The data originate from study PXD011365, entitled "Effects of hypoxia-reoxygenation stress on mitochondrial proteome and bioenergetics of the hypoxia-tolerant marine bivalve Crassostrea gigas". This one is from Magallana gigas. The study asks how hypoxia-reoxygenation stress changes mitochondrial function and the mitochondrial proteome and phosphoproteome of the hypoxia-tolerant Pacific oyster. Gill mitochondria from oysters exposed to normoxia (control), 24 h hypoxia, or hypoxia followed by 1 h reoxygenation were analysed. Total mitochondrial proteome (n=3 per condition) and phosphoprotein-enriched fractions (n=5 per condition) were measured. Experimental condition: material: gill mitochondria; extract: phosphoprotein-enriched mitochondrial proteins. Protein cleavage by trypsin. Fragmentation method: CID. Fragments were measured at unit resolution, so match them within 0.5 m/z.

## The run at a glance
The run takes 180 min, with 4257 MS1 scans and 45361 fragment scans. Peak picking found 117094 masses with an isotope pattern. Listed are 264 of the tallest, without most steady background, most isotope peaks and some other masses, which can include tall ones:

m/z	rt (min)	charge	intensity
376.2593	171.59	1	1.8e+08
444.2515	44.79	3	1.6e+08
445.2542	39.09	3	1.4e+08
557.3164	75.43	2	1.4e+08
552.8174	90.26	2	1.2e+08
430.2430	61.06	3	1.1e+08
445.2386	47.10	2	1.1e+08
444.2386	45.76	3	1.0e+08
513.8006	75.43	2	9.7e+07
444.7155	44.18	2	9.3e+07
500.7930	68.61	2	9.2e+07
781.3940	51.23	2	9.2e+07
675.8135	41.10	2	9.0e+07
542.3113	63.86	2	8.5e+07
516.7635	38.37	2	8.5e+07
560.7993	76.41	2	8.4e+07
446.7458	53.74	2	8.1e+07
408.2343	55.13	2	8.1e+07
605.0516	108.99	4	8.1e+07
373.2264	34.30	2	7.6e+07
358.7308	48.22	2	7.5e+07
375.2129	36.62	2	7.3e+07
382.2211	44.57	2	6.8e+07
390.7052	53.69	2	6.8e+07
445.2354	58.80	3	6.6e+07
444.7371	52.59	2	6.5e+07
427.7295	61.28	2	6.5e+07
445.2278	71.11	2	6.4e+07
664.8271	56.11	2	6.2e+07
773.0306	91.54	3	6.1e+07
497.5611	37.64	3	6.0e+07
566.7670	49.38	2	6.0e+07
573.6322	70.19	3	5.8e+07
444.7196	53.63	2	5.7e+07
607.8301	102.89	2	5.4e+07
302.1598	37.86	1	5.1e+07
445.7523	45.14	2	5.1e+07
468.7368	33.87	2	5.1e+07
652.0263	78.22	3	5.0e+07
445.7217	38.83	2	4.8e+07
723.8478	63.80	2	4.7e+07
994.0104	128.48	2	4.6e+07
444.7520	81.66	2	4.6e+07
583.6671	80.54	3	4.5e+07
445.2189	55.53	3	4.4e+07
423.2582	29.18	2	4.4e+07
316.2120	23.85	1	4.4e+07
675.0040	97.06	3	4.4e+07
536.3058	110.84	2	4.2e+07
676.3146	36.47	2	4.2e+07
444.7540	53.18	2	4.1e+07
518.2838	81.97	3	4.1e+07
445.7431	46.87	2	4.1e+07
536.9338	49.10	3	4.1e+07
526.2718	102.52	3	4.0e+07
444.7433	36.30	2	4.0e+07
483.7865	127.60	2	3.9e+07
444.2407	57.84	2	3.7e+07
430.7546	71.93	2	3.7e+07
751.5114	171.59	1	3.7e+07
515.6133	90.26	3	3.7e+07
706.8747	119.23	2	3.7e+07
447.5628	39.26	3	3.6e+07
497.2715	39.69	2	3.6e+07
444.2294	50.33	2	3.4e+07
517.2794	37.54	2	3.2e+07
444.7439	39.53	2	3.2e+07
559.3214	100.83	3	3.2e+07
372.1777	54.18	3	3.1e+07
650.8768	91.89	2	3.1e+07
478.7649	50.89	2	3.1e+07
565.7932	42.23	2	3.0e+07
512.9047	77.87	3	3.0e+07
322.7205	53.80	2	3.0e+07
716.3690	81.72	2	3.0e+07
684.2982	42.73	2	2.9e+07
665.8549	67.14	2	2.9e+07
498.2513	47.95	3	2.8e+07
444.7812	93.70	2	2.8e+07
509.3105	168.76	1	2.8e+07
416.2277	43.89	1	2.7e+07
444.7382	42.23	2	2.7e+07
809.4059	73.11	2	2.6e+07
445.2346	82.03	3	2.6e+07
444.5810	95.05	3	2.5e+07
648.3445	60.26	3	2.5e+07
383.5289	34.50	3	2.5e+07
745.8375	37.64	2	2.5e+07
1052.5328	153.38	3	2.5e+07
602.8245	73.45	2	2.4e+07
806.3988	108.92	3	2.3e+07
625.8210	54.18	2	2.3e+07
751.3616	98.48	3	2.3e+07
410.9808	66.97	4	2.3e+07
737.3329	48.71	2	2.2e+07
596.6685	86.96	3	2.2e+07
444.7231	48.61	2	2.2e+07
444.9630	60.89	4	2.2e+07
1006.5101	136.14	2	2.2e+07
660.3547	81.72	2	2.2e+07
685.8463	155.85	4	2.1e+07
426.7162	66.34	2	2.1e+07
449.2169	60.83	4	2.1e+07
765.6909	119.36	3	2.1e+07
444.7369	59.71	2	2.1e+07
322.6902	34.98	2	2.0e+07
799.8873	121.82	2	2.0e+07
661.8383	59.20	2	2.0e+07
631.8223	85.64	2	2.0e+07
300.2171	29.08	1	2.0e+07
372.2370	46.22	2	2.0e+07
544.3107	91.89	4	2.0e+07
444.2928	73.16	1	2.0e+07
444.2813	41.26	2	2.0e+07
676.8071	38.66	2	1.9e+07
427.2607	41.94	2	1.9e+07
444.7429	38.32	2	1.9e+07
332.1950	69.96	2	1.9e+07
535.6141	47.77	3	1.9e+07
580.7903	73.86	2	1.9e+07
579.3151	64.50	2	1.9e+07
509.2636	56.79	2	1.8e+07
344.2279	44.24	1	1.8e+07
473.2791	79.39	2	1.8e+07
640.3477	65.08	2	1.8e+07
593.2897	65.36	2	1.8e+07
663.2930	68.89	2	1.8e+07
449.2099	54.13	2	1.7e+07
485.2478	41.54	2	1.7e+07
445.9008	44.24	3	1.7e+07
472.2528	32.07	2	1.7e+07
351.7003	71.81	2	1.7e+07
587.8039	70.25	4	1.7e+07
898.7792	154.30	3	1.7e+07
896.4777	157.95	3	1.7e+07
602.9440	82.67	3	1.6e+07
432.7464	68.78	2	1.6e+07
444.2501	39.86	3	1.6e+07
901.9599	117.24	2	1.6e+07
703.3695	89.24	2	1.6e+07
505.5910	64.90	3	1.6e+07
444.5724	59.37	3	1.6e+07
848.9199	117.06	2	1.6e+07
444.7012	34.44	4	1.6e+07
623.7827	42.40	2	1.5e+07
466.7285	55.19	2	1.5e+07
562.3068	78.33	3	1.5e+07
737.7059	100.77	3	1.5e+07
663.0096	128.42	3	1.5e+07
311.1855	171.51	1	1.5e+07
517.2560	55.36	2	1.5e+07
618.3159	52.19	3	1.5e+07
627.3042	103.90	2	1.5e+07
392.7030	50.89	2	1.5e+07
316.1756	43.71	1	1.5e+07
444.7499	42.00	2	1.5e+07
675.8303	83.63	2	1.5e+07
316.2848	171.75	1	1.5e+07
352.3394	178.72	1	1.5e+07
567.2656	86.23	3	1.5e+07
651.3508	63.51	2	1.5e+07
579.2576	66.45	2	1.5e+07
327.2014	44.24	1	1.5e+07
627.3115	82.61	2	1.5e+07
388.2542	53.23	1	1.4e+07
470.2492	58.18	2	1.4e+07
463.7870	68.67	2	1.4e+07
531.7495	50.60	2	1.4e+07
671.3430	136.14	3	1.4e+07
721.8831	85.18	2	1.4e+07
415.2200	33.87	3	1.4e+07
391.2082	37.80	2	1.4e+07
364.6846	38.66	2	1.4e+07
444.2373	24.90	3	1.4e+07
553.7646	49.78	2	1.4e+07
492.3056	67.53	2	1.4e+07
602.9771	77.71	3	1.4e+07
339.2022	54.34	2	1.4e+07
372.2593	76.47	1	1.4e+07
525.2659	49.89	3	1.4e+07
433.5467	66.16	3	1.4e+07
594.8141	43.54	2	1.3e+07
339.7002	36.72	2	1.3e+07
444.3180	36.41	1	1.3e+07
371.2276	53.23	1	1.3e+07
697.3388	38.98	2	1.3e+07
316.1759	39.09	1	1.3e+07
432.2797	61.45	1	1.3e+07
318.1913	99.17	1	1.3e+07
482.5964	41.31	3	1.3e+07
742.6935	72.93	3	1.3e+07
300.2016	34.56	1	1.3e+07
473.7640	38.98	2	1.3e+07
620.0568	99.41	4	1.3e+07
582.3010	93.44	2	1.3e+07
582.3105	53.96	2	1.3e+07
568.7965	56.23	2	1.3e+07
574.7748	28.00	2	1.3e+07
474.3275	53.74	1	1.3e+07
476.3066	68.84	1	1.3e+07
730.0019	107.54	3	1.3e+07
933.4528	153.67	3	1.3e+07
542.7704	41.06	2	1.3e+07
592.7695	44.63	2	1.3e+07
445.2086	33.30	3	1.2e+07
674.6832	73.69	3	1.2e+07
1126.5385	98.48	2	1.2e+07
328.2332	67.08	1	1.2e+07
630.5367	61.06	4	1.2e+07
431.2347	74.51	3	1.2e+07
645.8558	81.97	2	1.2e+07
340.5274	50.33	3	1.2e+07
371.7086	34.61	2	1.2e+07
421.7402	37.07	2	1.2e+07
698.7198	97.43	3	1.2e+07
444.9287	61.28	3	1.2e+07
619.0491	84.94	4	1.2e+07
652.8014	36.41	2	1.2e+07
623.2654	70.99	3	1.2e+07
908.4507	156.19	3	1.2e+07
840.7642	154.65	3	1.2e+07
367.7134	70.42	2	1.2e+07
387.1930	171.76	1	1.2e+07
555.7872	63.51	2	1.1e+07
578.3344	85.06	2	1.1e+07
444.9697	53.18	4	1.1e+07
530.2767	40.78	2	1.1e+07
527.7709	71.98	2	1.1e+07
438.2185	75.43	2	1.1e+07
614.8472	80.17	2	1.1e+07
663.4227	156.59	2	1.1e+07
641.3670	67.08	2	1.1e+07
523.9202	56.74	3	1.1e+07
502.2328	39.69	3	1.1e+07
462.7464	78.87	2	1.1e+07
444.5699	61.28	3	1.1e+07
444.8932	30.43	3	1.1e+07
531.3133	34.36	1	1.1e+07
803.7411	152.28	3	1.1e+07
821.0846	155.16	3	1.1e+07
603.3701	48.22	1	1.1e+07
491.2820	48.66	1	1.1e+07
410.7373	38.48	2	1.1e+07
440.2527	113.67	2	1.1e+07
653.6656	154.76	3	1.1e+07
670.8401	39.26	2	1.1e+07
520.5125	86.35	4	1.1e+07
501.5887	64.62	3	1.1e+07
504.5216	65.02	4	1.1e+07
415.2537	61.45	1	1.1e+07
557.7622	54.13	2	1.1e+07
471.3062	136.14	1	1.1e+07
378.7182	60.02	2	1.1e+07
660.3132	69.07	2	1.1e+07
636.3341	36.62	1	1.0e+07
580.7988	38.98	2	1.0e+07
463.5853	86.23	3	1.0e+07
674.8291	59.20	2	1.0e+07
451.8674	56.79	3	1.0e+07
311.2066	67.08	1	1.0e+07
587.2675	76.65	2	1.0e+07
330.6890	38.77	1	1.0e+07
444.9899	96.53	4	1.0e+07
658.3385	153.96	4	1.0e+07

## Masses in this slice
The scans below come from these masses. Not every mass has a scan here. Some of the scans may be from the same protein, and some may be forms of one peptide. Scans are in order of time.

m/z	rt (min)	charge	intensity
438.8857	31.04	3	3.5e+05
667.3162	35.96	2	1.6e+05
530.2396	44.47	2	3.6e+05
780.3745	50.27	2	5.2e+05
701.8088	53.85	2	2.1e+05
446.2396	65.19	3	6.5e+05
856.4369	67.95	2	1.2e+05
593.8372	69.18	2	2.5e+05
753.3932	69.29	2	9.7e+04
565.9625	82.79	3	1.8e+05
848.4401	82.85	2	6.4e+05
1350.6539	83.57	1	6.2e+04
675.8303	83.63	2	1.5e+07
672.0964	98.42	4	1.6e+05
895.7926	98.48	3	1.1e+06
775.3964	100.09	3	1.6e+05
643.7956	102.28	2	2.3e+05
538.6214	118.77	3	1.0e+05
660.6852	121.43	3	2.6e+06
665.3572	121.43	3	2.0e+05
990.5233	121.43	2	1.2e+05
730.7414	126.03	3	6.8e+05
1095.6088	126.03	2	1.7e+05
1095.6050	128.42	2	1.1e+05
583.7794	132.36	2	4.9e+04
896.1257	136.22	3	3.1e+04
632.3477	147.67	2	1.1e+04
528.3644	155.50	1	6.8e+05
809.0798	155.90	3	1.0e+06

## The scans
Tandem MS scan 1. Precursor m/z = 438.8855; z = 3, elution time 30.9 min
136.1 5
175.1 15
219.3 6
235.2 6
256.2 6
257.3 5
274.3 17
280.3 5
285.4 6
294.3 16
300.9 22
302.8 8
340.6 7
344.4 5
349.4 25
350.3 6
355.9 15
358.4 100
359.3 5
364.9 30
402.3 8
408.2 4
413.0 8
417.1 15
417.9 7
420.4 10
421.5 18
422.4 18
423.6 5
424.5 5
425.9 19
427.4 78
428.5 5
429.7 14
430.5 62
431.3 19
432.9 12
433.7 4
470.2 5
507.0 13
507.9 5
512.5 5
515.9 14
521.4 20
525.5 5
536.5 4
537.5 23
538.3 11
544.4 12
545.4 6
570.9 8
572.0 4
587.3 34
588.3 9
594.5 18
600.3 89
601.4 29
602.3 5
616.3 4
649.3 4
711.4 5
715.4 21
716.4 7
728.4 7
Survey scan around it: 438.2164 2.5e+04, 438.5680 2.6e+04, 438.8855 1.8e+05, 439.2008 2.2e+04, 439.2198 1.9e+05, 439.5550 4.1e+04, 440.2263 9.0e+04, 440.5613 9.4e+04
Plausible peptides:
  VRDSEQYYVR (99%)
From: Uncharacterized protein (CGI_10000167, K1QNK8, Magallana gigas)
Peak identities: 136.1 imm. Y | 175.1 y1+ | 274.3 y2+ | 294.3 b5++ | 300.9 y4++ | 349.4 b6-H2O++ | 358.4 b6++ | 364.9 y5++ | 432.9 prec-H2O+++ | 521.4 b8++ or y8-H2O++ | 570.9 b9++ | 587.3 b5+ | 588.3 b5+ 13C | 600.3 y4+ | 601.4 y4+ 13C | 711.4 y5-NH3+ | 715.4 b6+ | 716.4 b6+ 13C | 728.4 y5+

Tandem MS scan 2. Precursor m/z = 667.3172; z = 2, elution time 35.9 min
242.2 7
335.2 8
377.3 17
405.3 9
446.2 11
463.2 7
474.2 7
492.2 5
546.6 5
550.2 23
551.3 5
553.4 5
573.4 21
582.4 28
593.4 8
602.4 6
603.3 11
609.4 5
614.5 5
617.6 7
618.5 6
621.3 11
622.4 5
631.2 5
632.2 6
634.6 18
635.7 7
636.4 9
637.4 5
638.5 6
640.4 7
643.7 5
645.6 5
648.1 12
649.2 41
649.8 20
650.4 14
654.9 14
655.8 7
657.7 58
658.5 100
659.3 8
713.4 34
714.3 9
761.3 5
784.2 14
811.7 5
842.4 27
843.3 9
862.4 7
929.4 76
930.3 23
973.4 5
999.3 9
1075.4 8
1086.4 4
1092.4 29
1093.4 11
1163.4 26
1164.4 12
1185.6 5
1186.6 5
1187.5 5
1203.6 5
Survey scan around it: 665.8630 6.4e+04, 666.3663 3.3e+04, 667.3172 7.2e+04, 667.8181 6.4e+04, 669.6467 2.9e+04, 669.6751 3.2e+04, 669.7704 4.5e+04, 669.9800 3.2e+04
Plausible peptides:
  VAAYSEYSQSTK (99%)
From: Lipoma HMGIC fusion partner-like 3 protein (A0A8W8LLZ8, Magallana gigas)
Peak identities: 242.2 b3+ | 335.2 y3+ | 377.3 a4+ | 405.3 b4+ | 446.2 y4-NH3+ | 463.2 y4+ | 474.2 b5-H2O+ | 492.2 b5+ | 550.2 y5+ | 551.3 y5+ 13C | 573.4 y10-H2O++ | 582.4 y10++ | 603.3 b6-H2O+ | 621.3 b6+ | 622.4 b6+ 13C | 658.5 prec-H2O++ | 713.4 y6+ | 714.3 y6+ 13C | 784.2 b7+ | 842.4 y7+ | 843.3 y7+ 13C | 929.4 y8+ | 930.3 y8+ 13C | 999.3 b9+ | 1075.4 y9-NH3+ | 1086.4 b10+ | 1092.4 y9+ | 1093.4 y9+ 13C | 1163.4 y10+ | 1164.4 y10+ 13C | 1187.5 b11+

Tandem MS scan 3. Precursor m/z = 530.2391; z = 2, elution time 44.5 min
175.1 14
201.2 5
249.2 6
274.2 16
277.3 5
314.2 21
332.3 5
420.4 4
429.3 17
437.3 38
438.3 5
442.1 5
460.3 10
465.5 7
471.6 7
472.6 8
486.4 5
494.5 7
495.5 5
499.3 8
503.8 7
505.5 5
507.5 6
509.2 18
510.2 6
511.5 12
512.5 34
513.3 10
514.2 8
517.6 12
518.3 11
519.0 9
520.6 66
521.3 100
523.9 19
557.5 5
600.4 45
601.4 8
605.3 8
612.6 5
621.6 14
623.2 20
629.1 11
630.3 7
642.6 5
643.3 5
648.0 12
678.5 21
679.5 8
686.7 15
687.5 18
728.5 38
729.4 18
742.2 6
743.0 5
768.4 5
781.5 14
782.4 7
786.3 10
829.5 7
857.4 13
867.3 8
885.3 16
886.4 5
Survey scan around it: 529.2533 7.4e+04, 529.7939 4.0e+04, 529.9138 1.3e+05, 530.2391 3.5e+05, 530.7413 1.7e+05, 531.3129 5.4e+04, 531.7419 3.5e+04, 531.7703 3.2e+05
Relative to scan 1, the neutral mass is about 255.17 Da lighter. Recurring here: that scan's y2+, y4+ and y5+. Shifted by that mass: that scan's b5+ to 332.3 (b3+ here), b6+ to 460.3 (b4+ here).
Plausible peptides:
  DSEQYYVR (99%)
From: Uncharacterized protein (CGI_10000167, K1QNK8, Magallana gigas)
Peak identities: 175.1 a2+ or y1+ | 274.2 y2+ | 314.2 b3-H2O+ | 332.3 b3+ | 429.3 y6++ | 437.3 y3+ | 438.3 y3+ 13C | 460.3 b4+ | 521.3 prec-H2O++ | 600.4 y4+ | 601.4 y4+ 13C | 605.3 b5-H2O+ | 623.2 b5+ | 728.5 y5+ | 729.4 y5+ 13C | 768.4 b6-H2O+ | 786.3 b6+ | 857.4 y6+ | 867.3 b7-H2O+ | 885.3 b7+ | 886.4 b7+ 13C

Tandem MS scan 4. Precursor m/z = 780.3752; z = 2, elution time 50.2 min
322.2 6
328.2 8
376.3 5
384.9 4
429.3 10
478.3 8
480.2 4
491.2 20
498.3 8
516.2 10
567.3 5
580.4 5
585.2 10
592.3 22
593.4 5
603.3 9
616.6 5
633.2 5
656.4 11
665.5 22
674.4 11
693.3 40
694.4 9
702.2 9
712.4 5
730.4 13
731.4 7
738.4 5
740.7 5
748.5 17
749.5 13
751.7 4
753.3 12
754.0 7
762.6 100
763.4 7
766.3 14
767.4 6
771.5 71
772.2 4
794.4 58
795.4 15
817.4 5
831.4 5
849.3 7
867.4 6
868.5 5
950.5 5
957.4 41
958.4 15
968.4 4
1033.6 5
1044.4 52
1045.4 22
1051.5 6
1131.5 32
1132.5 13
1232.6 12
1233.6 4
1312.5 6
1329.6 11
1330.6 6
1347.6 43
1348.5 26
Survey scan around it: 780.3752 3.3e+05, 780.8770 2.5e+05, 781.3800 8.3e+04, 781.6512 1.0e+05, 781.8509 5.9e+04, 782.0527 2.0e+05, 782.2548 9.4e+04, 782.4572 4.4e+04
Plausible peptides:
  VIDTSSYTTTDQTK (99%)
From: Uncharacterized protein (CGI_10000167, K1QNK8, Magallana gigas)
Peak identities: 328.2 b3+ | 376.3 y3+ | 429.3 b4+ | 491.2 y4+ | 498.3 b5-H2O+ | 516.2 b5+ | 585.2 b6-H2O+ | 592.3 y5+ | 593.4 y5+ 13C | 603.3 b6+ | 674.4 y12++ | 693.3 y6+ | 694.4 y6+ 13C | 738.4 a7+ | 766.3 b7+ | 767.4 b7+ 13C | 771.5 prec-H2O++ | 794.4 y7+ | 795.4 y7+ 13C | 849.3 b8-H2O+ | 867.4 b8+ | 950.5 b9-H2O+ | 957.4 y8+ | 958.4 y8+ 13C | 968.4 b9+ | 1044.4 y9+ | 1045.4 y9+ 13C | 1051.5 b10-H2O+ | 1131.5 y10+ | 1132.5 y10+ 13C | 1232.6 y11+ | 1233.6 y11+ 13C | 1312.5 b12+ | 1329.6 y12-H2O+ | 1347.6 y12+ | 1348.5 y12+ 13C

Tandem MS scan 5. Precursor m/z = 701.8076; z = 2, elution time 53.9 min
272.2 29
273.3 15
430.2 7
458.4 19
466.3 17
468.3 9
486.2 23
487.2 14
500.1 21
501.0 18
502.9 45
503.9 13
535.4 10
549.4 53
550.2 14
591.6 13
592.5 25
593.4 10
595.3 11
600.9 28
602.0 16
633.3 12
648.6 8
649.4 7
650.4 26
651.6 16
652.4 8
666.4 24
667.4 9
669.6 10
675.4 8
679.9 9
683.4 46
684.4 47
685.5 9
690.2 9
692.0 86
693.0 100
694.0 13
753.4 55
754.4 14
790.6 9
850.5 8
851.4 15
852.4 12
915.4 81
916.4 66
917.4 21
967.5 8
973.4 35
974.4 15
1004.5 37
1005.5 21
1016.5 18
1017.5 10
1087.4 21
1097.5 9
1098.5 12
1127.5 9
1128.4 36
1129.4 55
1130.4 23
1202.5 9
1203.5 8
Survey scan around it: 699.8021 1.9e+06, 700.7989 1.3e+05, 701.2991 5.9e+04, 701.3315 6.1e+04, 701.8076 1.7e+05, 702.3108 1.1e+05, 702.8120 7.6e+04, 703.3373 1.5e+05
Plausible peptides:
  SDLNGYSAETMSK (90%)
From: Lipoma HMGIC fusion partner-like 3 protein (A0A8W8LLZ8, Magallana gigas)
Peak identities: 430.2 b4+ | 466.3 y4+ | 595.3 y5+ | 600.9 y11++ | 633.3 b6-NH3+ | 650.4 b6+ | 666.4 y6+ | 667.4 y6+ 13C | 693.0 prec-H2O++ | 753.4 y7+ | 754.4 y7+ 13C | 916.4 y8+ | 917.4 y8+ 13C | 973.4 y9+ | 974.4 y9+ 13C | 1087.4 y10+

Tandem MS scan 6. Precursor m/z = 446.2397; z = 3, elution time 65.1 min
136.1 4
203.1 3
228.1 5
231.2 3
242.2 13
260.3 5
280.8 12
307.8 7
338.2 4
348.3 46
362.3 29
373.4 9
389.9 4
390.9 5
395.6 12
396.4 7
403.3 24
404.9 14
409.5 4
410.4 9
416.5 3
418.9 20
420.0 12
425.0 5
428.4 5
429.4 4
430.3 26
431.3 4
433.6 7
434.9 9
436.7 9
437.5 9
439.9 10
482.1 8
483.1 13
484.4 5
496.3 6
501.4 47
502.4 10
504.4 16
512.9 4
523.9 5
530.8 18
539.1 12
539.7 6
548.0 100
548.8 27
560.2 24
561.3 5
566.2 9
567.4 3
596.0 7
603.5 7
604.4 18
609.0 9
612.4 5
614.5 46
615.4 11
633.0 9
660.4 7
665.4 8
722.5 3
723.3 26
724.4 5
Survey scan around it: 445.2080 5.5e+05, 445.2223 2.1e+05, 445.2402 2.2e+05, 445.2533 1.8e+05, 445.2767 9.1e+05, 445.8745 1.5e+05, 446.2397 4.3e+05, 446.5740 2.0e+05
Plausible peptides:
  C(+71.04)RNDYIQILK (70%)
From: protein disulfide-isomerase (A0A8W8MXV3, Magallana gigas), if the peptide is right
Peak identities: 136.1 imm. Y | 260.3 y2+ | 280.8 b4++ | 307.8 y5++ | 362.3 b5++ | 373.4 y3+ | 418.9 b6++ | 483.1 b7++ | 484.4 y4-NH3+ | 501.4 y4+ | 502.4 y4+ 13C | 560.2 b4+ | 561.3 b4+ 13C | 596.0 b9++ | 614.5 y5+ | 615.4 y5+ 13C | 723.3 b5+ | 724.4 b5+ 13C

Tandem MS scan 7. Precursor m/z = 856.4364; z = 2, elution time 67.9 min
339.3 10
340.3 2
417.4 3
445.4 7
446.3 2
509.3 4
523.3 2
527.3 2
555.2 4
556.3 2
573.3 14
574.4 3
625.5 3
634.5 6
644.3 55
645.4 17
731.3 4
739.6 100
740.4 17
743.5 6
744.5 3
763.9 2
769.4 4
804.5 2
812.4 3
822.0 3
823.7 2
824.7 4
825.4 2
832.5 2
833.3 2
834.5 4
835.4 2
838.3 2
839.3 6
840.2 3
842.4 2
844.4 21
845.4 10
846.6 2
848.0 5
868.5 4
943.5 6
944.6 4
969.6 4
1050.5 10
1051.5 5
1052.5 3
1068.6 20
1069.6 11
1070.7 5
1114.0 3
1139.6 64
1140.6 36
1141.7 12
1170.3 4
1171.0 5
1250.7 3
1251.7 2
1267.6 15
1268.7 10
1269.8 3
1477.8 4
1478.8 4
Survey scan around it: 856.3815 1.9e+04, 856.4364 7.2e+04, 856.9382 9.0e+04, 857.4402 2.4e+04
Plausible peptides:
  SM(+15.99)PIQPVVTVPDQER (99%)
From: Lipoma HMGIC fusion partner-like 3 protein (A0A8W8LLZ8, Magallana gigas)
Peak identities: 555.2 b5-H2O+ | 556.3 b5-NH3+ | 573.3 b5+ | 574.4 b5+ 13C | 634.5 y11++ | 644.3 y5+ | 645.4 y5+ 13C | 739.6 y13++ | 743.5 y6+ | 744.5 y6+ 13C | 769.4 b7+ | 844.4 y7+ | 845.4 y7+ 13C | 868.5 b8+ | 943.5 y8+ | 944.6 y8+ 13C | 969.6 b9+ | 1050.5 b10-H2O+ | 1068.6 b10+ | 1069.6 b10+ 13C | 1139.6 y10+ | 1140.6 y10+ 13C | 1250.7 y11-NH3+ | 1251.7 y11-NH3+ 13C | 1267.6 y11+ | 1268.7 y11+ 13C | 1477.8 y13+ | 1478.8 y13+ 13C

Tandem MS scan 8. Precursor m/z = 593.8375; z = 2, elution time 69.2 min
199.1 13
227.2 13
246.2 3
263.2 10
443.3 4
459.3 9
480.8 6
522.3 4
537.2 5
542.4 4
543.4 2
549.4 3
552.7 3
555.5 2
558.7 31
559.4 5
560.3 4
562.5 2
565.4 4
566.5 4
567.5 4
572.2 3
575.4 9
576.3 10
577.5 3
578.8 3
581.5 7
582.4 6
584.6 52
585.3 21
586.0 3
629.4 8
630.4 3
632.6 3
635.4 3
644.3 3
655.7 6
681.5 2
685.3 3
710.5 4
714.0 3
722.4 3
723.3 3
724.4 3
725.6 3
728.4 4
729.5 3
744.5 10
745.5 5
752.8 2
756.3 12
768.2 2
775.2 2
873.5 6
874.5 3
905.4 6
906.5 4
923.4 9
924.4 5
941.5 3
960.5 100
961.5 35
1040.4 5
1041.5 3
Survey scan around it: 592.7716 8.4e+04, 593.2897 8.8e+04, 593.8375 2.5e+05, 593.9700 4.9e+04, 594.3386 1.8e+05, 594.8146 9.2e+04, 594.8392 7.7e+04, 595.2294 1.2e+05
Plausible peptides:
  LISEDGINVVK (99%)
From: TROVE domain-containing protein (A0A8W8IBK4, Magallana gigas)
Peak identities: 199.1 a2+ | 227.2 b2+ | 246.2 y2+ | 443.3 b4+ | 459.3 y4+ | 480.8 y9++ | 584.6 prec-H2O++ | 629.4 y6+ | 630.4 y6+ 13C | 728.4 b7+ | 744.5 y7+ | 745.5 y7+ 13C | 873.5 y8+ | 874.5 y8+ 13C | 923.4 b9-H2O+ | 941.5 b9+ | 960.5 y9+ | 961.5 y9+ 13C

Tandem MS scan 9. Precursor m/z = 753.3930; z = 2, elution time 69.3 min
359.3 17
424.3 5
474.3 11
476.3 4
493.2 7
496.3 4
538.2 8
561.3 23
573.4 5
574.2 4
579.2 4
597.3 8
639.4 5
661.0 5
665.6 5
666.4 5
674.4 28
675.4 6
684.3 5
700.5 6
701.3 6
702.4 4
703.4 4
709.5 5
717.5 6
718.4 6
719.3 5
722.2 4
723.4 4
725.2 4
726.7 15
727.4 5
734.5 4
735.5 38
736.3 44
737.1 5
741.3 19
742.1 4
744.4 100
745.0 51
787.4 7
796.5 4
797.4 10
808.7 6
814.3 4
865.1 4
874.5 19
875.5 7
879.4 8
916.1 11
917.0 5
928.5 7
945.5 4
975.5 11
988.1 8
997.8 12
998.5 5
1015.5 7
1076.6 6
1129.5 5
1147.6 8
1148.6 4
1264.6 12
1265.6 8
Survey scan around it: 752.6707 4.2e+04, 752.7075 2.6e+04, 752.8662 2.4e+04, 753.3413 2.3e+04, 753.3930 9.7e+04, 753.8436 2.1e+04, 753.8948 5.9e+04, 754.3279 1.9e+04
Plausible peptides:
  QLSTTTSILSDPSR (99%)
From: BHLH domain-containing protein (A0A8W8K8M1, Magallana gigas)
Peak identities: 359.3 y3+ | 474.3 y4+ | 561.3 y5+ | 674.4 y6+ | 675.4 y6+ 13C | 701.3 b7-H2O+ | 719.3 b7+ | 744.4 prec-H2O++ | 787.4 y7+ | 874.5 y8+ | 875.5 y8+ 13C | 928.5 b9-NH3+ | 945.5 b9+ | 975.5 y9+ | 1015.5 b10-NH3+ | 1076.6 y10+ | 1129.5 b11-H2O+ | 1147.6 b11+ | 1148.6 b11+ 13C | 1264.6 y12+ | 1265.6 y12+ 13C

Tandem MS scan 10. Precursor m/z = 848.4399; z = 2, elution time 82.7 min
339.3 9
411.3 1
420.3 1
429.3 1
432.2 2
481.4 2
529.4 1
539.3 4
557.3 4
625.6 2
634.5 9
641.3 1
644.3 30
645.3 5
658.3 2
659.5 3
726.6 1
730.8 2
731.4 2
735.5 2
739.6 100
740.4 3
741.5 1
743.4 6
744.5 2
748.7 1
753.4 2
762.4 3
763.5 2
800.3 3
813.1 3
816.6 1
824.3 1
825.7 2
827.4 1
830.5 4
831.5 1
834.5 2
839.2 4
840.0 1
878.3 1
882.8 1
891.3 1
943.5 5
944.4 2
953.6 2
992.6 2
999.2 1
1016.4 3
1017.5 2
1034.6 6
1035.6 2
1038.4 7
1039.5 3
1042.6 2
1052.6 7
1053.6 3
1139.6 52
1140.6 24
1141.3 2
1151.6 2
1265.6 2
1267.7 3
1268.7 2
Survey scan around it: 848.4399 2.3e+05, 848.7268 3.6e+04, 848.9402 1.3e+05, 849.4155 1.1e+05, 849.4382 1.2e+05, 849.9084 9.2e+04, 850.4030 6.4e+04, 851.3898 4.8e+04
Against scan 7, this peptide measures about 15.99 Da lighter. Recurring here: that scan's y5+, y6+, y8+, y10+, y11+, y11++ and y13++. Shifted by that mass: that scan's b5+ to 557.3, b10+ to 1052.6.
Plausible peptides:
  SMPIQPVVTVPDQER (99%)
From: Lipoma HMGIC fusion partner-like 3 protein (A0A8W8LLZ8, Magallana gigas)
Peak identities: 432.2 y3+ | 539.3 b5-H2O+ | 557.3 b5+ | 634.5 y11++ | 644.3 y5+ | 645.3 y5+ 13C | 739.6 y13++ | 743.4 y6+ | 744.5 y6+ 13C | 834.5 b8-H2O+ | 943.5 y8+ | 944.4 y8+ 13C | 1034.6 b10-H2O+ | 1052.6 b10+ | 1053.6 b10+ 13C | 1139.6 y10+ | 1140.6 y10+ 13C | 1267.7 y11+ | 1268.7 y11+ 13C

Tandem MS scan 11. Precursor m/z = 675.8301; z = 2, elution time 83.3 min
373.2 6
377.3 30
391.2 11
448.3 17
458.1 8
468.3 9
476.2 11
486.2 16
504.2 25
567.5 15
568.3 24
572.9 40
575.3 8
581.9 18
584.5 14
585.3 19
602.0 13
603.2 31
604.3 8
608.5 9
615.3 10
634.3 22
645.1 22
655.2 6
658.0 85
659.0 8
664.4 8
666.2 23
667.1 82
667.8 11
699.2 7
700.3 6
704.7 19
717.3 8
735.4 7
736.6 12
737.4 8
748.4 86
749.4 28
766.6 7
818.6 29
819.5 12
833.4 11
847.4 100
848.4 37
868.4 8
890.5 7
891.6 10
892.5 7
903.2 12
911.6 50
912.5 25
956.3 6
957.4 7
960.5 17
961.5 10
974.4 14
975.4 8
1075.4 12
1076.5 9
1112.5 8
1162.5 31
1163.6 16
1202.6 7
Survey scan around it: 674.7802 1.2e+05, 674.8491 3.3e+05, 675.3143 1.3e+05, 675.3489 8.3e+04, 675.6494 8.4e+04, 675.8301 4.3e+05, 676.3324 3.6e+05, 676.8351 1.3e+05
Plausible peptides:
  TSSDIVNWATEK (99%)
From: protein disulfide-isomerase (A0A8W8MXV3, Magallana gigas)
Peak identities: 373.2 b4-H2O+ | 377.3 y3+ | 391.2 b4+ | 448.3 y4+ | 476.2 a5+ | 486.2 b5-H2O+ | 504.2 b5+ | 572.9 y10-H2O++ | 575.3 a6+ | 581.9 y10++ | 585.3 b6-H2O+ | 603.2 b6+ | 604.3 b6+ 13C | 634.3 y5+ | 667.1 prec-H2O++ | 699.2 b7-H2O+ | 717.3 b7+ | 748.4 y6+ | 749.4 y6+ 13C | 847.4 y7+ | 848.4 y7+ 13C | 956.3 b9-H2O+ | 957.4 b9-NH3+ | 960.5 y8+ | 961.5 y8+ 13C | 974.4 b9+ | 975.4 b9+ 13C | 1075.4 b10+ or y9+ | 1162.5 y10+ | 1163.6 y10+ 13C

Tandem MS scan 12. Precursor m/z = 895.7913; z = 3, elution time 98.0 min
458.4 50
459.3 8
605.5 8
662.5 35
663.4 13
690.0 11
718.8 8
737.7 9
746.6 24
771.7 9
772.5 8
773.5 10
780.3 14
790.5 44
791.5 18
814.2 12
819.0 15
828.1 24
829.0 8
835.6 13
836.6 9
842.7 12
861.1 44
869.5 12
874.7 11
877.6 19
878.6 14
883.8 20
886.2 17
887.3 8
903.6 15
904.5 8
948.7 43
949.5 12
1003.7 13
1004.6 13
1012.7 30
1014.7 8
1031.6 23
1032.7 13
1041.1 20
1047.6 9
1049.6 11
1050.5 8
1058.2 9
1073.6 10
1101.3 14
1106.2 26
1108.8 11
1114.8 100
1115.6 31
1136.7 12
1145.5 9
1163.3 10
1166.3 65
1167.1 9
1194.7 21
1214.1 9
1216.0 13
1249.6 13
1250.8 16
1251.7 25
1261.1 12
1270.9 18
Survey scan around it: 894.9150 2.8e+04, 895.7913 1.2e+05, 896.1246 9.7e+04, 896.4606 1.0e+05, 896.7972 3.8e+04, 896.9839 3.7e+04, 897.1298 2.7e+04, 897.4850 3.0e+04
Plausible peptides:
  IAAVNADEHQSLGGQYQIQGFPTIK (99%)
From: protein disulfide-isomerase (A0A8W8MXV3, Magallana gigas)
Peak identities: 458.4 y4+ | 459.3 y4+ 13C | 605.5 y5+ | 662.5 y6+ | 663.4 y6+ 13C | 718.8 y13++ | 746.6 b15++ | 790.5 y7+ | 791.5 y7+ 13C | 819.0 y15++ or b16-H2O++ | 828.1 b16++ | 903.6 y8+ | 904.5 y8+ 13C | 948.7 b18++ | 1003.7 b19-H2O++ | 1012.7 b19++ | 1031.6 y9+ | 1032.7 y9+ 13C | 1041.1 b20++ | 1049.6 b10+ | 1050.5 b10+ 13C | 1073.6 y19++ | 1114.8 b21++ | 1163.3 b22++ | 1166.3 y21++ | 1194.7 y10+ | 1216.0 y22++ | 1249.6 b12+

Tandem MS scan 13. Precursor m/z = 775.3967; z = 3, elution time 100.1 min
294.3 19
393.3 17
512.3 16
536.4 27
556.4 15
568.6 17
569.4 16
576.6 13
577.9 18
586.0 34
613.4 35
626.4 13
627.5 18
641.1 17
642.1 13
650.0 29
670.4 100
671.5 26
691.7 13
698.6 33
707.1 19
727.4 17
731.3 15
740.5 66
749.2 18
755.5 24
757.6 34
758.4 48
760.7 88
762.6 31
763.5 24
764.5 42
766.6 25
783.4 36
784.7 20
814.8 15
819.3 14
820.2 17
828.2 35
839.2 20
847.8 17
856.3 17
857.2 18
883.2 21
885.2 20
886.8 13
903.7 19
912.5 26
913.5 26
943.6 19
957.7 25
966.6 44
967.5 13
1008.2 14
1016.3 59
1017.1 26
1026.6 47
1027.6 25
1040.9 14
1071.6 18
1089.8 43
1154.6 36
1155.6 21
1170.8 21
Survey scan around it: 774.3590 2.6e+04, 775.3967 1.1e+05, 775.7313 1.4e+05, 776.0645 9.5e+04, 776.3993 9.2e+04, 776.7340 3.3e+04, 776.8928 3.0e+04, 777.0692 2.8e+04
Plausible peptides:
  SAEKPLTSEQVQNELGGYVFK (99%)
From: TROVE domain-containing protein (A0A8W8IBK4, Magallana gigas)
Peak identities: 294.3 y2+ | 393.3 y3+ | 536.4 b10++ | 556.4 y4+ | 577.9 y10++ | 586.0 b11++ | 613.4 y5+ | 626.4 b6+ | 627.5 y11++ | 650.0 b12++ | 670.4 y6+ | 671.5 y6+ 13C | 691.7 y12++ | 707.1 b13++ | 727.4 b7+ | 762.6 b14-H2O++ | 783.4 y7+ | 828.2 b15++ | 885.2 b17++ | 912.5 y8+ | 943.6 b9+ | 966.6 b18++ | 1016.3 b19++ | 1026.6 y9+ | 1027.6 y9+ 13C | 1071.6 b10+ | 1089.8 b20++ | 1154.6 y10+ | 1155.6 y10+ 13C | 1170.8 b11+

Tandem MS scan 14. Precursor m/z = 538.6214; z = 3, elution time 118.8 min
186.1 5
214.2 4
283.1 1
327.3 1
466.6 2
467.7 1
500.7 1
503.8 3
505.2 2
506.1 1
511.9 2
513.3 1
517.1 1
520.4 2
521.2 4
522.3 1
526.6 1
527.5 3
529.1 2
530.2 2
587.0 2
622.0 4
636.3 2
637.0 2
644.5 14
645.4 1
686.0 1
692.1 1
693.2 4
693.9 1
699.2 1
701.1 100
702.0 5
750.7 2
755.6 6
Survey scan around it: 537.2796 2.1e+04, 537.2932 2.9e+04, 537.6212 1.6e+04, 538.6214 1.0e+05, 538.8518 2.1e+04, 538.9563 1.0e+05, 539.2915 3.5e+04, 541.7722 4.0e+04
Plausible peptides:
  NVIDLLQDVDDAKR (90%)
From: TROVE domain-containing protein (A0A8W8IBK4, Magallana gigas)
Peak identities: 186.1 a2+ | 214.2 b2+ | 521.2 y9-H2O++ | 530.2 y9++ | 644.5 y11++ | 701.1 y12++ | 750.7 y13++

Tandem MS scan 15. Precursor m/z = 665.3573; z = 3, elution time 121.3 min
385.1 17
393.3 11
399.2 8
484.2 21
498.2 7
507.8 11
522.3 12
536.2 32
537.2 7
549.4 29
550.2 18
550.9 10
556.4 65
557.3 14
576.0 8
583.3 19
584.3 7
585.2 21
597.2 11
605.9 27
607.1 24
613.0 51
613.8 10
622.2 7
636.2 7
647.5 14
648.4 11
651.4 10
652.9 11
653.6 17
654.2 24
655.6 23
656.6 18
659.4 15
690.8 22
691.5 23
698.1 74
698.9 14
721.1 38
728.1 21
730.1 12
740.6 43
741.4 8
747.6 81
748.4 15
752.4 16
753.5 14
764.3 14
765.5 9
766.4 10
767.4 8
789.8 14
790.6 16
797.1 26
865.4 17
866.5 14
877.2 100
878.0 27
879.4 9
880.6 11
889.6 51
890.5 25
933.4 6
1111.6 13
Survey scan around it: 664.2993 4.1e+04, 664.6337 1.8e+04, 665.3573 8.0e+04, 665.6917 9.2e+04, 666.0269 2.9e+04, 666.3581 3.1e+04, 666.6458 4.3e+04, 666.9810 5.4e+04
Plausible peptides:
  QLC(+57.02)VVAVLPHILDC(+71.04)QSK (70%)
From: protein disulfide-isomerase (A0A8W8MXV3, Magallana gigas), if the peptide is right
Peak identities: 385.1 b3-NH3+ | 484.2 b4-NH3+ | 507.8 y8++ | 536.2 y4+ | 537.2 y4+ 13C | 556.4 y9++ | 583.3 b5-NH3+ | 584.3 b5-NH3+ 13C | 585.2 y15+++ | 613.0 y10++ | 651.4 y5+ | 659.4 prec-H2O+++ | 698.1 y12++ | 721.1 b13-H2O++ | 730.1 b13++ | 747.6 y13++ | 752.4 b7-H2O+ | 764.3 y6+ | 765.5 y6+ 13C | 797.1 y14++ | 877.2 y15++ | 933.4 y16++ | 1111.6 y9+

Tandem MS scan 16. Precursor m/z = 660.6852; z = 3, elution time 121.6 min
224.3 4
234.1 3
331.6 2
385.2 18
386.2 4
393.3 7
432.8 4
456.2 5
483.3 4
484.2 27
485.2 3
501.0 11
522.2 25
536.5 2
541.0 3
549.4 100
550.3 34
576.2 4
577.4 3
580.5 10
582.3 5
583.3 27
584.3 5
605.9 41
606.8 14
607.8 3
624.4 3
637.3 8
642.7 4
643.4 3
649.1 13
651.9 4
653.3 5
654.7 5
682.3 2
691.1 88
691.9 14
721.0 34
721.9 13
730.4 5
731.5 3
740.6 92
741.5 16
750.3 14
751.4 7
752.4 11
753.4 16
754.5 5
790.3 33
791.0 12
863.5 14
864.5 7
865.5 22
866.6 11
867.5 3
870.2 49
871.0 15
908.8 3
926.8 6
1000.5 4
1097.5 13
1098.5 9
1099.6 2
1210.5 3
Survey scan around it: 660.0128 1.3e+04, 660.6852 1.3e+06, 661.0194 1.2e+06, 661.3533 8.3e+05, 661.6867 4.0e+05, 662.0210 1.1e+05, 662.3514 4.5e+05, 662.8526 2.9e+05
Plausible peptides:
  QLC(+57.02)VVAVLPHILDC(+57.02)QSK (99%)
From: protein disulfide-isomerase (A0A8W8MXV3, Magallana gigas)
Peak identities: 234.1 y2+ | 385.2 b3-NH3+ | 386.2 b3-NH3+ 13C | 483.3 b4-H2O+ | 484.2 b4-NH3+ | 485.2 b4-NH3+ 13C | 501.0 y8++ | 522.2 y4+ | 549.4 y9++ | 580.5 y15+++ | 582.3 b5-H2O+ | 583.3 b5-NH3+ | 584.3 b5-NH3+ 13C | 605.9 y10++ | 637.3 y5+ | 653.3 b6-H2O+ | 691.1 y12++ | 721.0 b13-H2O++ | 740.6 y13++ | 750.3 y6+ | 751.4 y6+ 13C | 752.4 b7-H2O+ | 753.4 b7-NH3+ | 754.5 b7-NH3+ 13C | 790.3 y14++ | 863.5 y7+ | 864.5 y7+ 13C | 870.2 y15++ | 926.8 y16++ | 1000.5 y8+ | 1097.5 y9+ | 1098.5 y9+ 13C | 1210.5 y10+

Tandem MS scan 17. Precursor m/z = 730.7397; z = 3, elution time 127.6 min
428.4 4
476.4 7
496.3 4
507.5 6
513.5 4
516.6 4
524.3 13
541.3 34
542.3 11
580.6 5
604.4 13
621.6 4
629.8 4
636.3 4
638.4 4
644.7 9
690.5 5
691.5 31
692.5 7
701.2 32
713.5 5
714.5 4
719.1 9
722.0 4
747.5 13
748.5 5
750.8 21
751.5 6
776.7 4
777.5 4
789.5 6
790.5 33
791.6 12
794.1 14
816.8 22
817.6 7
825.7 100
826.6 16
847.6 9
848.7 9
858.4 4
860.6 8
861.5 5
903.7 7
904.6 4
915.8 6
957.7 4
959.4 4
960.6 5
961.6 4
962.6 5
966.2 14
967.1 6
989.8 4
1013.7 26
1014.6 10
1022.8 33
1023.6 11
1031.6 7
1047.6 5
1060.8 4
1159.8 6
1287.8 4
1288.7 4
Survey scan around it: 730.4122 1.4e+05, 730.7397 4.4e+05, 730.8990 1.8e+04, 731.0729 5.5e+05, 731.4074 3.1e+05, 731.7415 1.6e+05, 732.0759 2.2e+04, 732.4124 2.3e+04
Plausible peptides:
  LAENLPPPEVVQIVSQDTIK (99%)
From: protein disulfide-isomerase (A0A8W8MXV3, Magallana gigas)
Peak identities: 428.4 b4+ | 476.4 y4+ | 524.3 b5-NH3+ | 541.3 b5+ | 542.3 b5+ 13C | 580.6 b11++ | 604.4 y5+ | 638.4 b6+ | 644.7 b12++ | 691.5 y6+ | 692.5 y6+ 13C | 701.2 b13++ | 750.8 b14++ | 790.5 y7+ | 791.6 y7+ 13C | 794.1 b15++ | 816.8 y15-H2O++ | 825.7 y15++ | 903.7 y8+ | 904.6 y8+ 13C | 915.8 b17++ | 966.2 b18++ | 1013.7 y9-H2O+ or b19-H2O++ | 1022.8 b19++ | 1031.6 y9+ | 1060.8 b10+ | 1159.8 b11+ | 1287.8 b12+ | 1288.7 b12+ 13C

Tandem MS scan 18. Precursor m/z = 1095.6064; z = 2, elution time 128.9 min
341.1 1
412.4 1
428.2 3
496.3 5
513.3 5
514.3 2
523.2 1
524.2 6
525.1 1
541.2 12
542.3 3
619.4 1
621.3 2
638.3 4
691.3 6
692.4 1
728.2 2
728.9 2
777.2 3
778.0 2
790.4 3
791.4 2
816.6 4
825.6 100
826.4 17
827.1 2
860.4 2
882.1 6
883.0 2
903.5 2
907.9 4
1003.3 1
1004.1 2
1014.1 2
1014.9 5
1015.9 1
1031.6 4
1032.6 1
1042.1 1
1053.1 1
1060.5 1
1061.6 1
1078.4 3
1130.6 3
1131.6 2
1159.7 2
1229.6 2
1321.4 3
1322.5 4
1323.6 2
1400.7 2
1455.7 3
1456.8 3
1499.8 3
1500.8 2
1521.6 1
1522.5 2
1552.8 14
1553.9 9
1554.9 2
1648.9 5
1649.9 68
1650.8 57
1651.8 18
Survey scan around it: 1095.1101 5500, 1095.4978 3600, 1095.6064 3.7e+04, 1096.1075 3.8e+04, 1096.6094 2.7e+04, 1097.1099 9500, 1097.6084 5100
Same neutral mass as scan 17, in a different charge state. The peaks in common include that scan's b6+, b10+, b11+, y6+, y7+, y8+, y9+ and y15++.
Plausible peptides:
  LAENLPPPEVVQIVSQDTIK (99%)
From: protein disulfide-isomerase (A0A8W8MXV3, Magallana gigas)
Peak identities: 428.2 b4+ | 513.3 a5+ | 524.2 b5-NH3+ | 525.1 b5-NH3+ 13C | 541.2 b5+ | 542.3 b5+ 13C | 638.3 b6+ | 691.3 y6+ | 692.4 y6+ 13C | 777.2 y14++ | 790.4 y7+ | 791.4 y7+ 13C | 825.6 y15++ | 882.1 y16++ | 903.5 y8+ | 1031.6 y9+ | 1060.5 b10+ | 1130.6 y10+ | 1159.7 b11+ | 1229.6 y11+ | 1455.7 y13+ | 1456.8 y13+ 13C | 1499.8 b14+ | 1500.8 b14+ 13C | 1552.8 y14+ | 1553.9 y14+ 13C | 1649.9 y15+ | 1650.8 y15+ 13C

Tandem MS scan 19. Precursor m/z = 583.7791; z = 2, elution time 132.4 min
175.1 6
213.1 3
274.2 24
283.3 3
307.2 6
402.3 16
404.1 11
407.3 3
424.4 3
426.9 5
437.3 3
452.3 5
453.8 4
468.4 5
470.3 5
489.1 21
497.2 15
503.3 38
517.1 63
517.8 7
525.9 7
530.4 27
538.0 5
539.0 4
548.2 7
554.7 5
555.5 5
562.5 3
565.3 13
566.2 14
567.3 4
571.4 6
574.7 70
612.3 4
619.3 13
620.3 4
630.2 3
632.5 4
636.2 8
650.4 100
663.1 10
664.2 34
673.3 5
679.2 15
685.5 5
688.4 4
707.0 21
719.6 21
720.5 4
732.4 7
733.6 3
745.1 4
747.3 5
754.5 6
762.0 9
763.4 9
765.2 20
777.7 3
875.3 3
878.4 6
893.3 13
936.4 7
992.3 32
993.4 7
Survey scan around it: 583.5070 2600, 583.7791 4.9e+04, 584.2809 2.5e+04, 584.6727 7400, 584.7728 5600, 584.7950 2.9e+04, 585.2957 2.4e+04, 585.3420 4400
Plausible peptides:
  (+42.01)-MDDIFTQVR (99%)
From: Protein kinase domain-containing protein (A0A8W8L3W2, Magallana gigas)
Peak identities: 175.1 y1+ | 274.2 y2+ | 402.3 y3+ | 404.1 b3+ | 497.2 y8++ | 503.3 y4+ | 517.1 b4+ | 574.7 prec-H2O++ | 636.2 a5+ | 650.4 y5+ | 664.2 b5+ | 747.3 b6-H2O+ | 763.4 y6+ | 765.2 b6+ | 875.3 b7-H2O+ | 878.4 y7+ | 893.3 b7+ | 992.3 b8+

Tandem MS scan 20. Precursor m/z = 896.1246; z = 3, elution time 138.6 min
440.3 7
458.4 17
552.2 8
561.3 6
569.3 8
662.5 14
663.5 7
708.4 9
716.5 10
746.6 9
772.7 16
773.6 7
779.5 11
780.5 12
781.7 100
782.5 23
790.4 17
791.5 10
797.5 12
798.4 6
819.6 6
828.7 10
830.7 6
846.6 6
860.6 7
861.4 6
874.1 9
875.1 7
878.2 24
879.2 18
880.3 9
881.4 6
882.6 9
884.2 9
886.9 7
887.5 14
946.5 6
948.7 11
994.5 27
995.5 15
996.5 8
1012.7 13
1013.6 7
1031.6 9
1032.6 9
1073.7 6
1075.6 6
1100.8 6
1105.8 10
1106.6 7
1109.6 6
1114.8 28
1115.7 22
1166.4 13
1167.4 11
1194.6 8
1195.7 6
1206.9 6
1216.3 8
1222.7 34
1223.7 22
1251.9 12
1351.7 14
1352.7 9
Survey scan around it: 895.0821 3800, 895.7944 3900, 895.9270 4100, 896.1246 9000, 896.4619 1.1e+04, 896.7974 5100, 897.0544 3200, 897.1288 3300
Plausible peptides:
  IAAVNADEHQ(+0.98)SLGGQYQIQGFPTIK (35%)
  IAAVN(+0.98)ADEHQSLGGQYQIQGFPTIK (25%)
  IAAVNADEHQSLGGQ(+0.98)YQIQGFPTIK (15%)
  IAAVNADEHQSLGGQYQIQGFPTIK via the M+1 peak (10%)
From: protein disulfide-isomerase (A0A8W8MXV3, Magallana gigas), if the peptide is right
Peak identities (first sequence): 440.3 y4-H2O+ | 458.4 y4+ | 569.3 b11++ | 662.5 y6+ | 663.5 y6+ 13C | 790.4 y7+ | 791.5 y7+ 13C | 828.7 b16++ | 1031.6 y9+ | 1100.8 y20-H2O++ | 1194.6 y10+ | 1195.7 y10+ 13C | 1216.3 y22++ | 1222.7 a12+ | 1251.9 y23++

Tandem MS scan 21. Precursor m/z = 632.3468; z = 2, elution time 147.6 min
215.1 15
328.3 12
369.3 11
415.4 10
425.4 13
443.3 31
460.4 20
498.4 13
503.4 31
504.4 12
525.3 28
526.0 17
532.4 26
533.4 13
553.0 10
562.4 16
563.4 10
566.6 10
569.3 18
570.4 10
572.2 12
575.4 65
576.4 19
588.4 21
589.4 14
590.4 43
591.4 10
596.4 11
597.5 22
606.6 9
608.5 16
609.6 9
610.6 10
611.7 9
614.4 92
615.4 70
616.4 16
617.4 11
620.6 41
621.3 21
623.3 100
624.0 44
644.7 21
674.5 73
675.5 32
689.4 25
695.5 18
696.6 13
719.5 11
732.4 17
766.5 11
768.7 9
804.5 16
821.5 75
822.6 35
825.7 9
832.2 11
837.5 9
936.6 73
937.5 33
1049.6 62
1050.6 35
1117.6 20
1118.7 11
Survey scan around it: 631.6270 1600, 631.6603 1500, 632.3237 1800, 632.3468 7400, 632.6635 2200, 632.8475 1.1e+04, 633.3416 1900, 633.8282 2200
Plausible peptides:
  VDLDFVDSLIK (99%)
From: Ion transport domain-containing protein (A0A8W8P2A8, Magallana gigas)
Peak identities: 215.1 b2+ | 328.3 b3+ | 415.4 a4+ | 443.3 b4+ | 460.4 y4+ | 562.4 a5+ | 575.4 y5+ | 576.4 y5+ 13C | 590.4 b5+ | 591.4 b5+ 13C | 623.3 prec-H2O++ | 674.5 y6+ | 675.5 y6+ 13C | 689.4 b6+ | 804.5 b7+ or y7-NH3+ | 821.5 y7+ | 822.6 y7+ 13C | 936.6 y8+ | 937.5 y8+ 13C | 1049.6 y9+ | 1050.6 y9+ 13C | 1117.6 b10+ | 1118.7 b10+ 13C

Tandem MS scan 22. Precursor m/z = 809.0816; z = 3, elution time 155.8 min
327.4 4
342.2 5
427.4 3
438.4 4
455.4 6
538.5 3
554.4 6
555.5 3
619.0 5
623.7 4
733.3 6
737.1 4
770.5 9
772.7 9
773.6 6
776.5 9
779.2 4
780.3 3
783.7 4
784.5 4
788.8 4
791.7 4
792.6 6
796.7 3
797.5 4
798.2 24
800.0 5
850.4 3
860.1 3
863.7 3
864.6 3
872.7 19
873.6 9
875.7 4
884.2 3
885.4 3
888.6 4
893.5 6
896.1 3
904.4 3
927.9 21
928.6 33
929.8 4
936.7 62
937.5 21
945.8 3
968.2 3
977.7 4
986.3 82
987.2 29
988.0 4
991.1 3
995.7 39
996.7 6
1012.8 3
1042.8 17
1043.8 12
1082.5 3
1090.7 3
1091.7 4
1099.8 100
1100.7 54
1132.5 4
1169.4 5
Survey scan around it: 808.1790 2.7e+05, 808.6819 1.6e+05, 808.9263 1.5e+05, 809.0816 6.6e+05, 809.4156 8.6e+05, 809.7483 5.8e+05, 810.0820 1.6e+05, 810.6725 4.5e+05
Plausible peptides:
  VQNLVQEAANIIQSHSC(+57.02)VTWK (99%)
From: Uncharacterized protein (CGI_10000167, K1QNK8, Magallana gigas)
Peak identities: 342.2 b3+ | 455.4 b4+ | 554.4 b5+ | 772.7 y13++ | 776.5 y20+++ | 872.7 y15++ | 927.9 y16-NH3++ or y16-H2O++ | 936.7 y16++ | 986.3 y17++ | 1042.8 y18++ | 1099.8 y19++ | 1132.5 y9+

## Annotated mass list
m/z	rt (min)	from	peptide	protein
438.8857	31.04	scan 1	VRDSEQYYVR	Uncharacterized protein (K1QNK8)
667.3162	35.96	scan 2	VAAYSEYSQSTK	Lipoma HMGIC fusion partner-like 3 protein (A0A8W8LLZ8)
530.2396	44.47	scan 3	DSEQYYVR	Uncharacterized protein (K1QNK8)
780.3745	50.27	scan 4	VIDTSSYTTTDQTK	Uncharacterized protein (K1QNK8)
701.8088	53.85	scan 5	SDLNGYSAETMSK	Lipoma HMGIC fusion partner-like 3 protein (A0A8W8LLZ8)
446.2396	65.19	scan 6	C(+71.04)RNDYIQILK (uncertain)	protein disulfide-isomerase (A0A8W8MXV3), if the peptide is right
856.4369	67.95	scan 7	SM(+15.99)PIQPVVTVPDQER	Lipoma HMGIC fusion partner-like 3 protein (A0A8W8LLZ8)
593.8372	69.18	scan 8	LISEDGINVVK	TROVE domain-containing protein (A0A8W8IBK4)
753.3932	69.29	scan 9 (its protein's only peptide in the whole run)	QLSTTTSILSDPSR	BHLH domain-containing protein (A0A8W8K8M1) (rests on one peptide)
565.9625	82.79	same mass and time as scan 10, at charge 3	SMPIQPVVTVPDQER	Lipoma HMGIC fusion partner-like 3 protein (A0A8W8LLZ8)
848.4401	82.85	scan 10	SMPIQPVVTVPDQER	Lipoma HMGIC fusion partner-like 3 protein (A0A8W8LLZ8)
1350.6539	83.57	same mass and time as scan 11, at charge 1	TSSDIVNWATEK	protein disulfide-isomerase (A0A8W8MXV3)
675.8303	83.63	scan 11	TSSDIVNWATEK	protein disulfide-isomerase (A0A8W8MXV3)
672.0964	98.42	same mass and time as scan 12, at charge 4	IAAVNADEHQSLGGQYQIQGFPTIK	protein disulfide-isomerase (A0A8W8MXV3)
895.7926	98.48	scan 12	IAAVNADEHQSLGGQYQIQGFPTIK	protein disulfide-isomerase (A0A8W8MXV3)
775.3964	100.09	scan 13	SAEKPLTSEQVQNELGGYVFK	TROVE domain-containing protein (A0A8W8IBK4)
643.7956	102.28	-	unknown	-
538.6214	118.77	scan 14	NVIDLLQDVDDAKR	TROVE domain-containing protein (A0A8W8IBK4)
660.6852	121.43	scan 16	QLC(+57.02)VVAVLPHILDC(+57.02)QSK	protein disulfide-isomerase (A0A8W8MXV3)
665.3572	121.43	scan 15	QLC(+57.02)VVAVLPHILDC(+71.04)QSK (uncertain)	protein disulfide-isomerase (A0A8W8MXV3), if the peptide is right
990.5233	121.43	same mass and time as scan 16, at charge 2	QLC(+57.02)VVAVLPHILDC(+57.02)QSK	protein disulfide-isomerase (A0A8W8MXV3)
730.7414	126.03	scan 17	LAENLPPPEVVQIVSQDTIK	protein disulfide-isomerase (A0A8W8MXV3)
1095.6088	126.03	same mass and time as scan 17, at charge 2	LAENLPPPEVVQIVSQDTIK	protein disulfide-isomerase (A0A8W8MXV3)
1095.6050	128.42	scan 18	LAENLPPPEVVQIVSQDTIK	protein disulfide-isomerase (A0A8W8MXV3)
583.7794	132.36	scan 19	(+42.01)-MDDIFTQVR	Protein kinase domain-containing protein (A0A8W8L3W2)
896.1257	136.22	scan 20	IAAVNADEHQ(+0.98)SLGGQYQIQGFPTIK (only a guess)	protein disulfide-isomerase (A0A8W8MXV3), if the peptide is right
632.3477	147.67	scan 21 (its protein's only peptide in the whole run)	VDLDFVDSLIK	Ion transport domain-containing protein (A0A8W8P2A8) (rests on one peptide)
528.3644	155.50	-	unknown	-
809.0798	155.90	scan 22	VQNLVQEAANIIQSHSC(+57.02)VTWK	Uncharacterized protein (K1QNK8)

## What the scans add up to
- Scans 1, 3, 4 and 22: 4 peptides of Uncharacterized protein (CGI_10000167, K1QNK8, Magallana gigas). These scans cover residues 56-100 of its 106 residues.
- Scans 2, 5, 7 and 10: 3 peptides of Lipoma HMGIC fusion partner-like 3 protein (A0A8W8LLZ8, Magallana gigas). These scans cover residues 217-229 and 231-257 of its 266 residues.
- Scans 8, 13 and 14: 3 peptides of TROVE domain-containing protein (A0A8W8IBK4, Magallana gigas). These scans cover residues 30-50, 90-100 and 262-275 of its 588 residues.
- Scans 11, 12, 16, 17 and 18: 4 peptides of protein disulfide-isomerase (A0A8W8MXV3, Magallana gigas). These scans cover residues 92-116, 272-303 and 310-326 of its 454 residues. Scans 6, 15 and 20 may belong here too.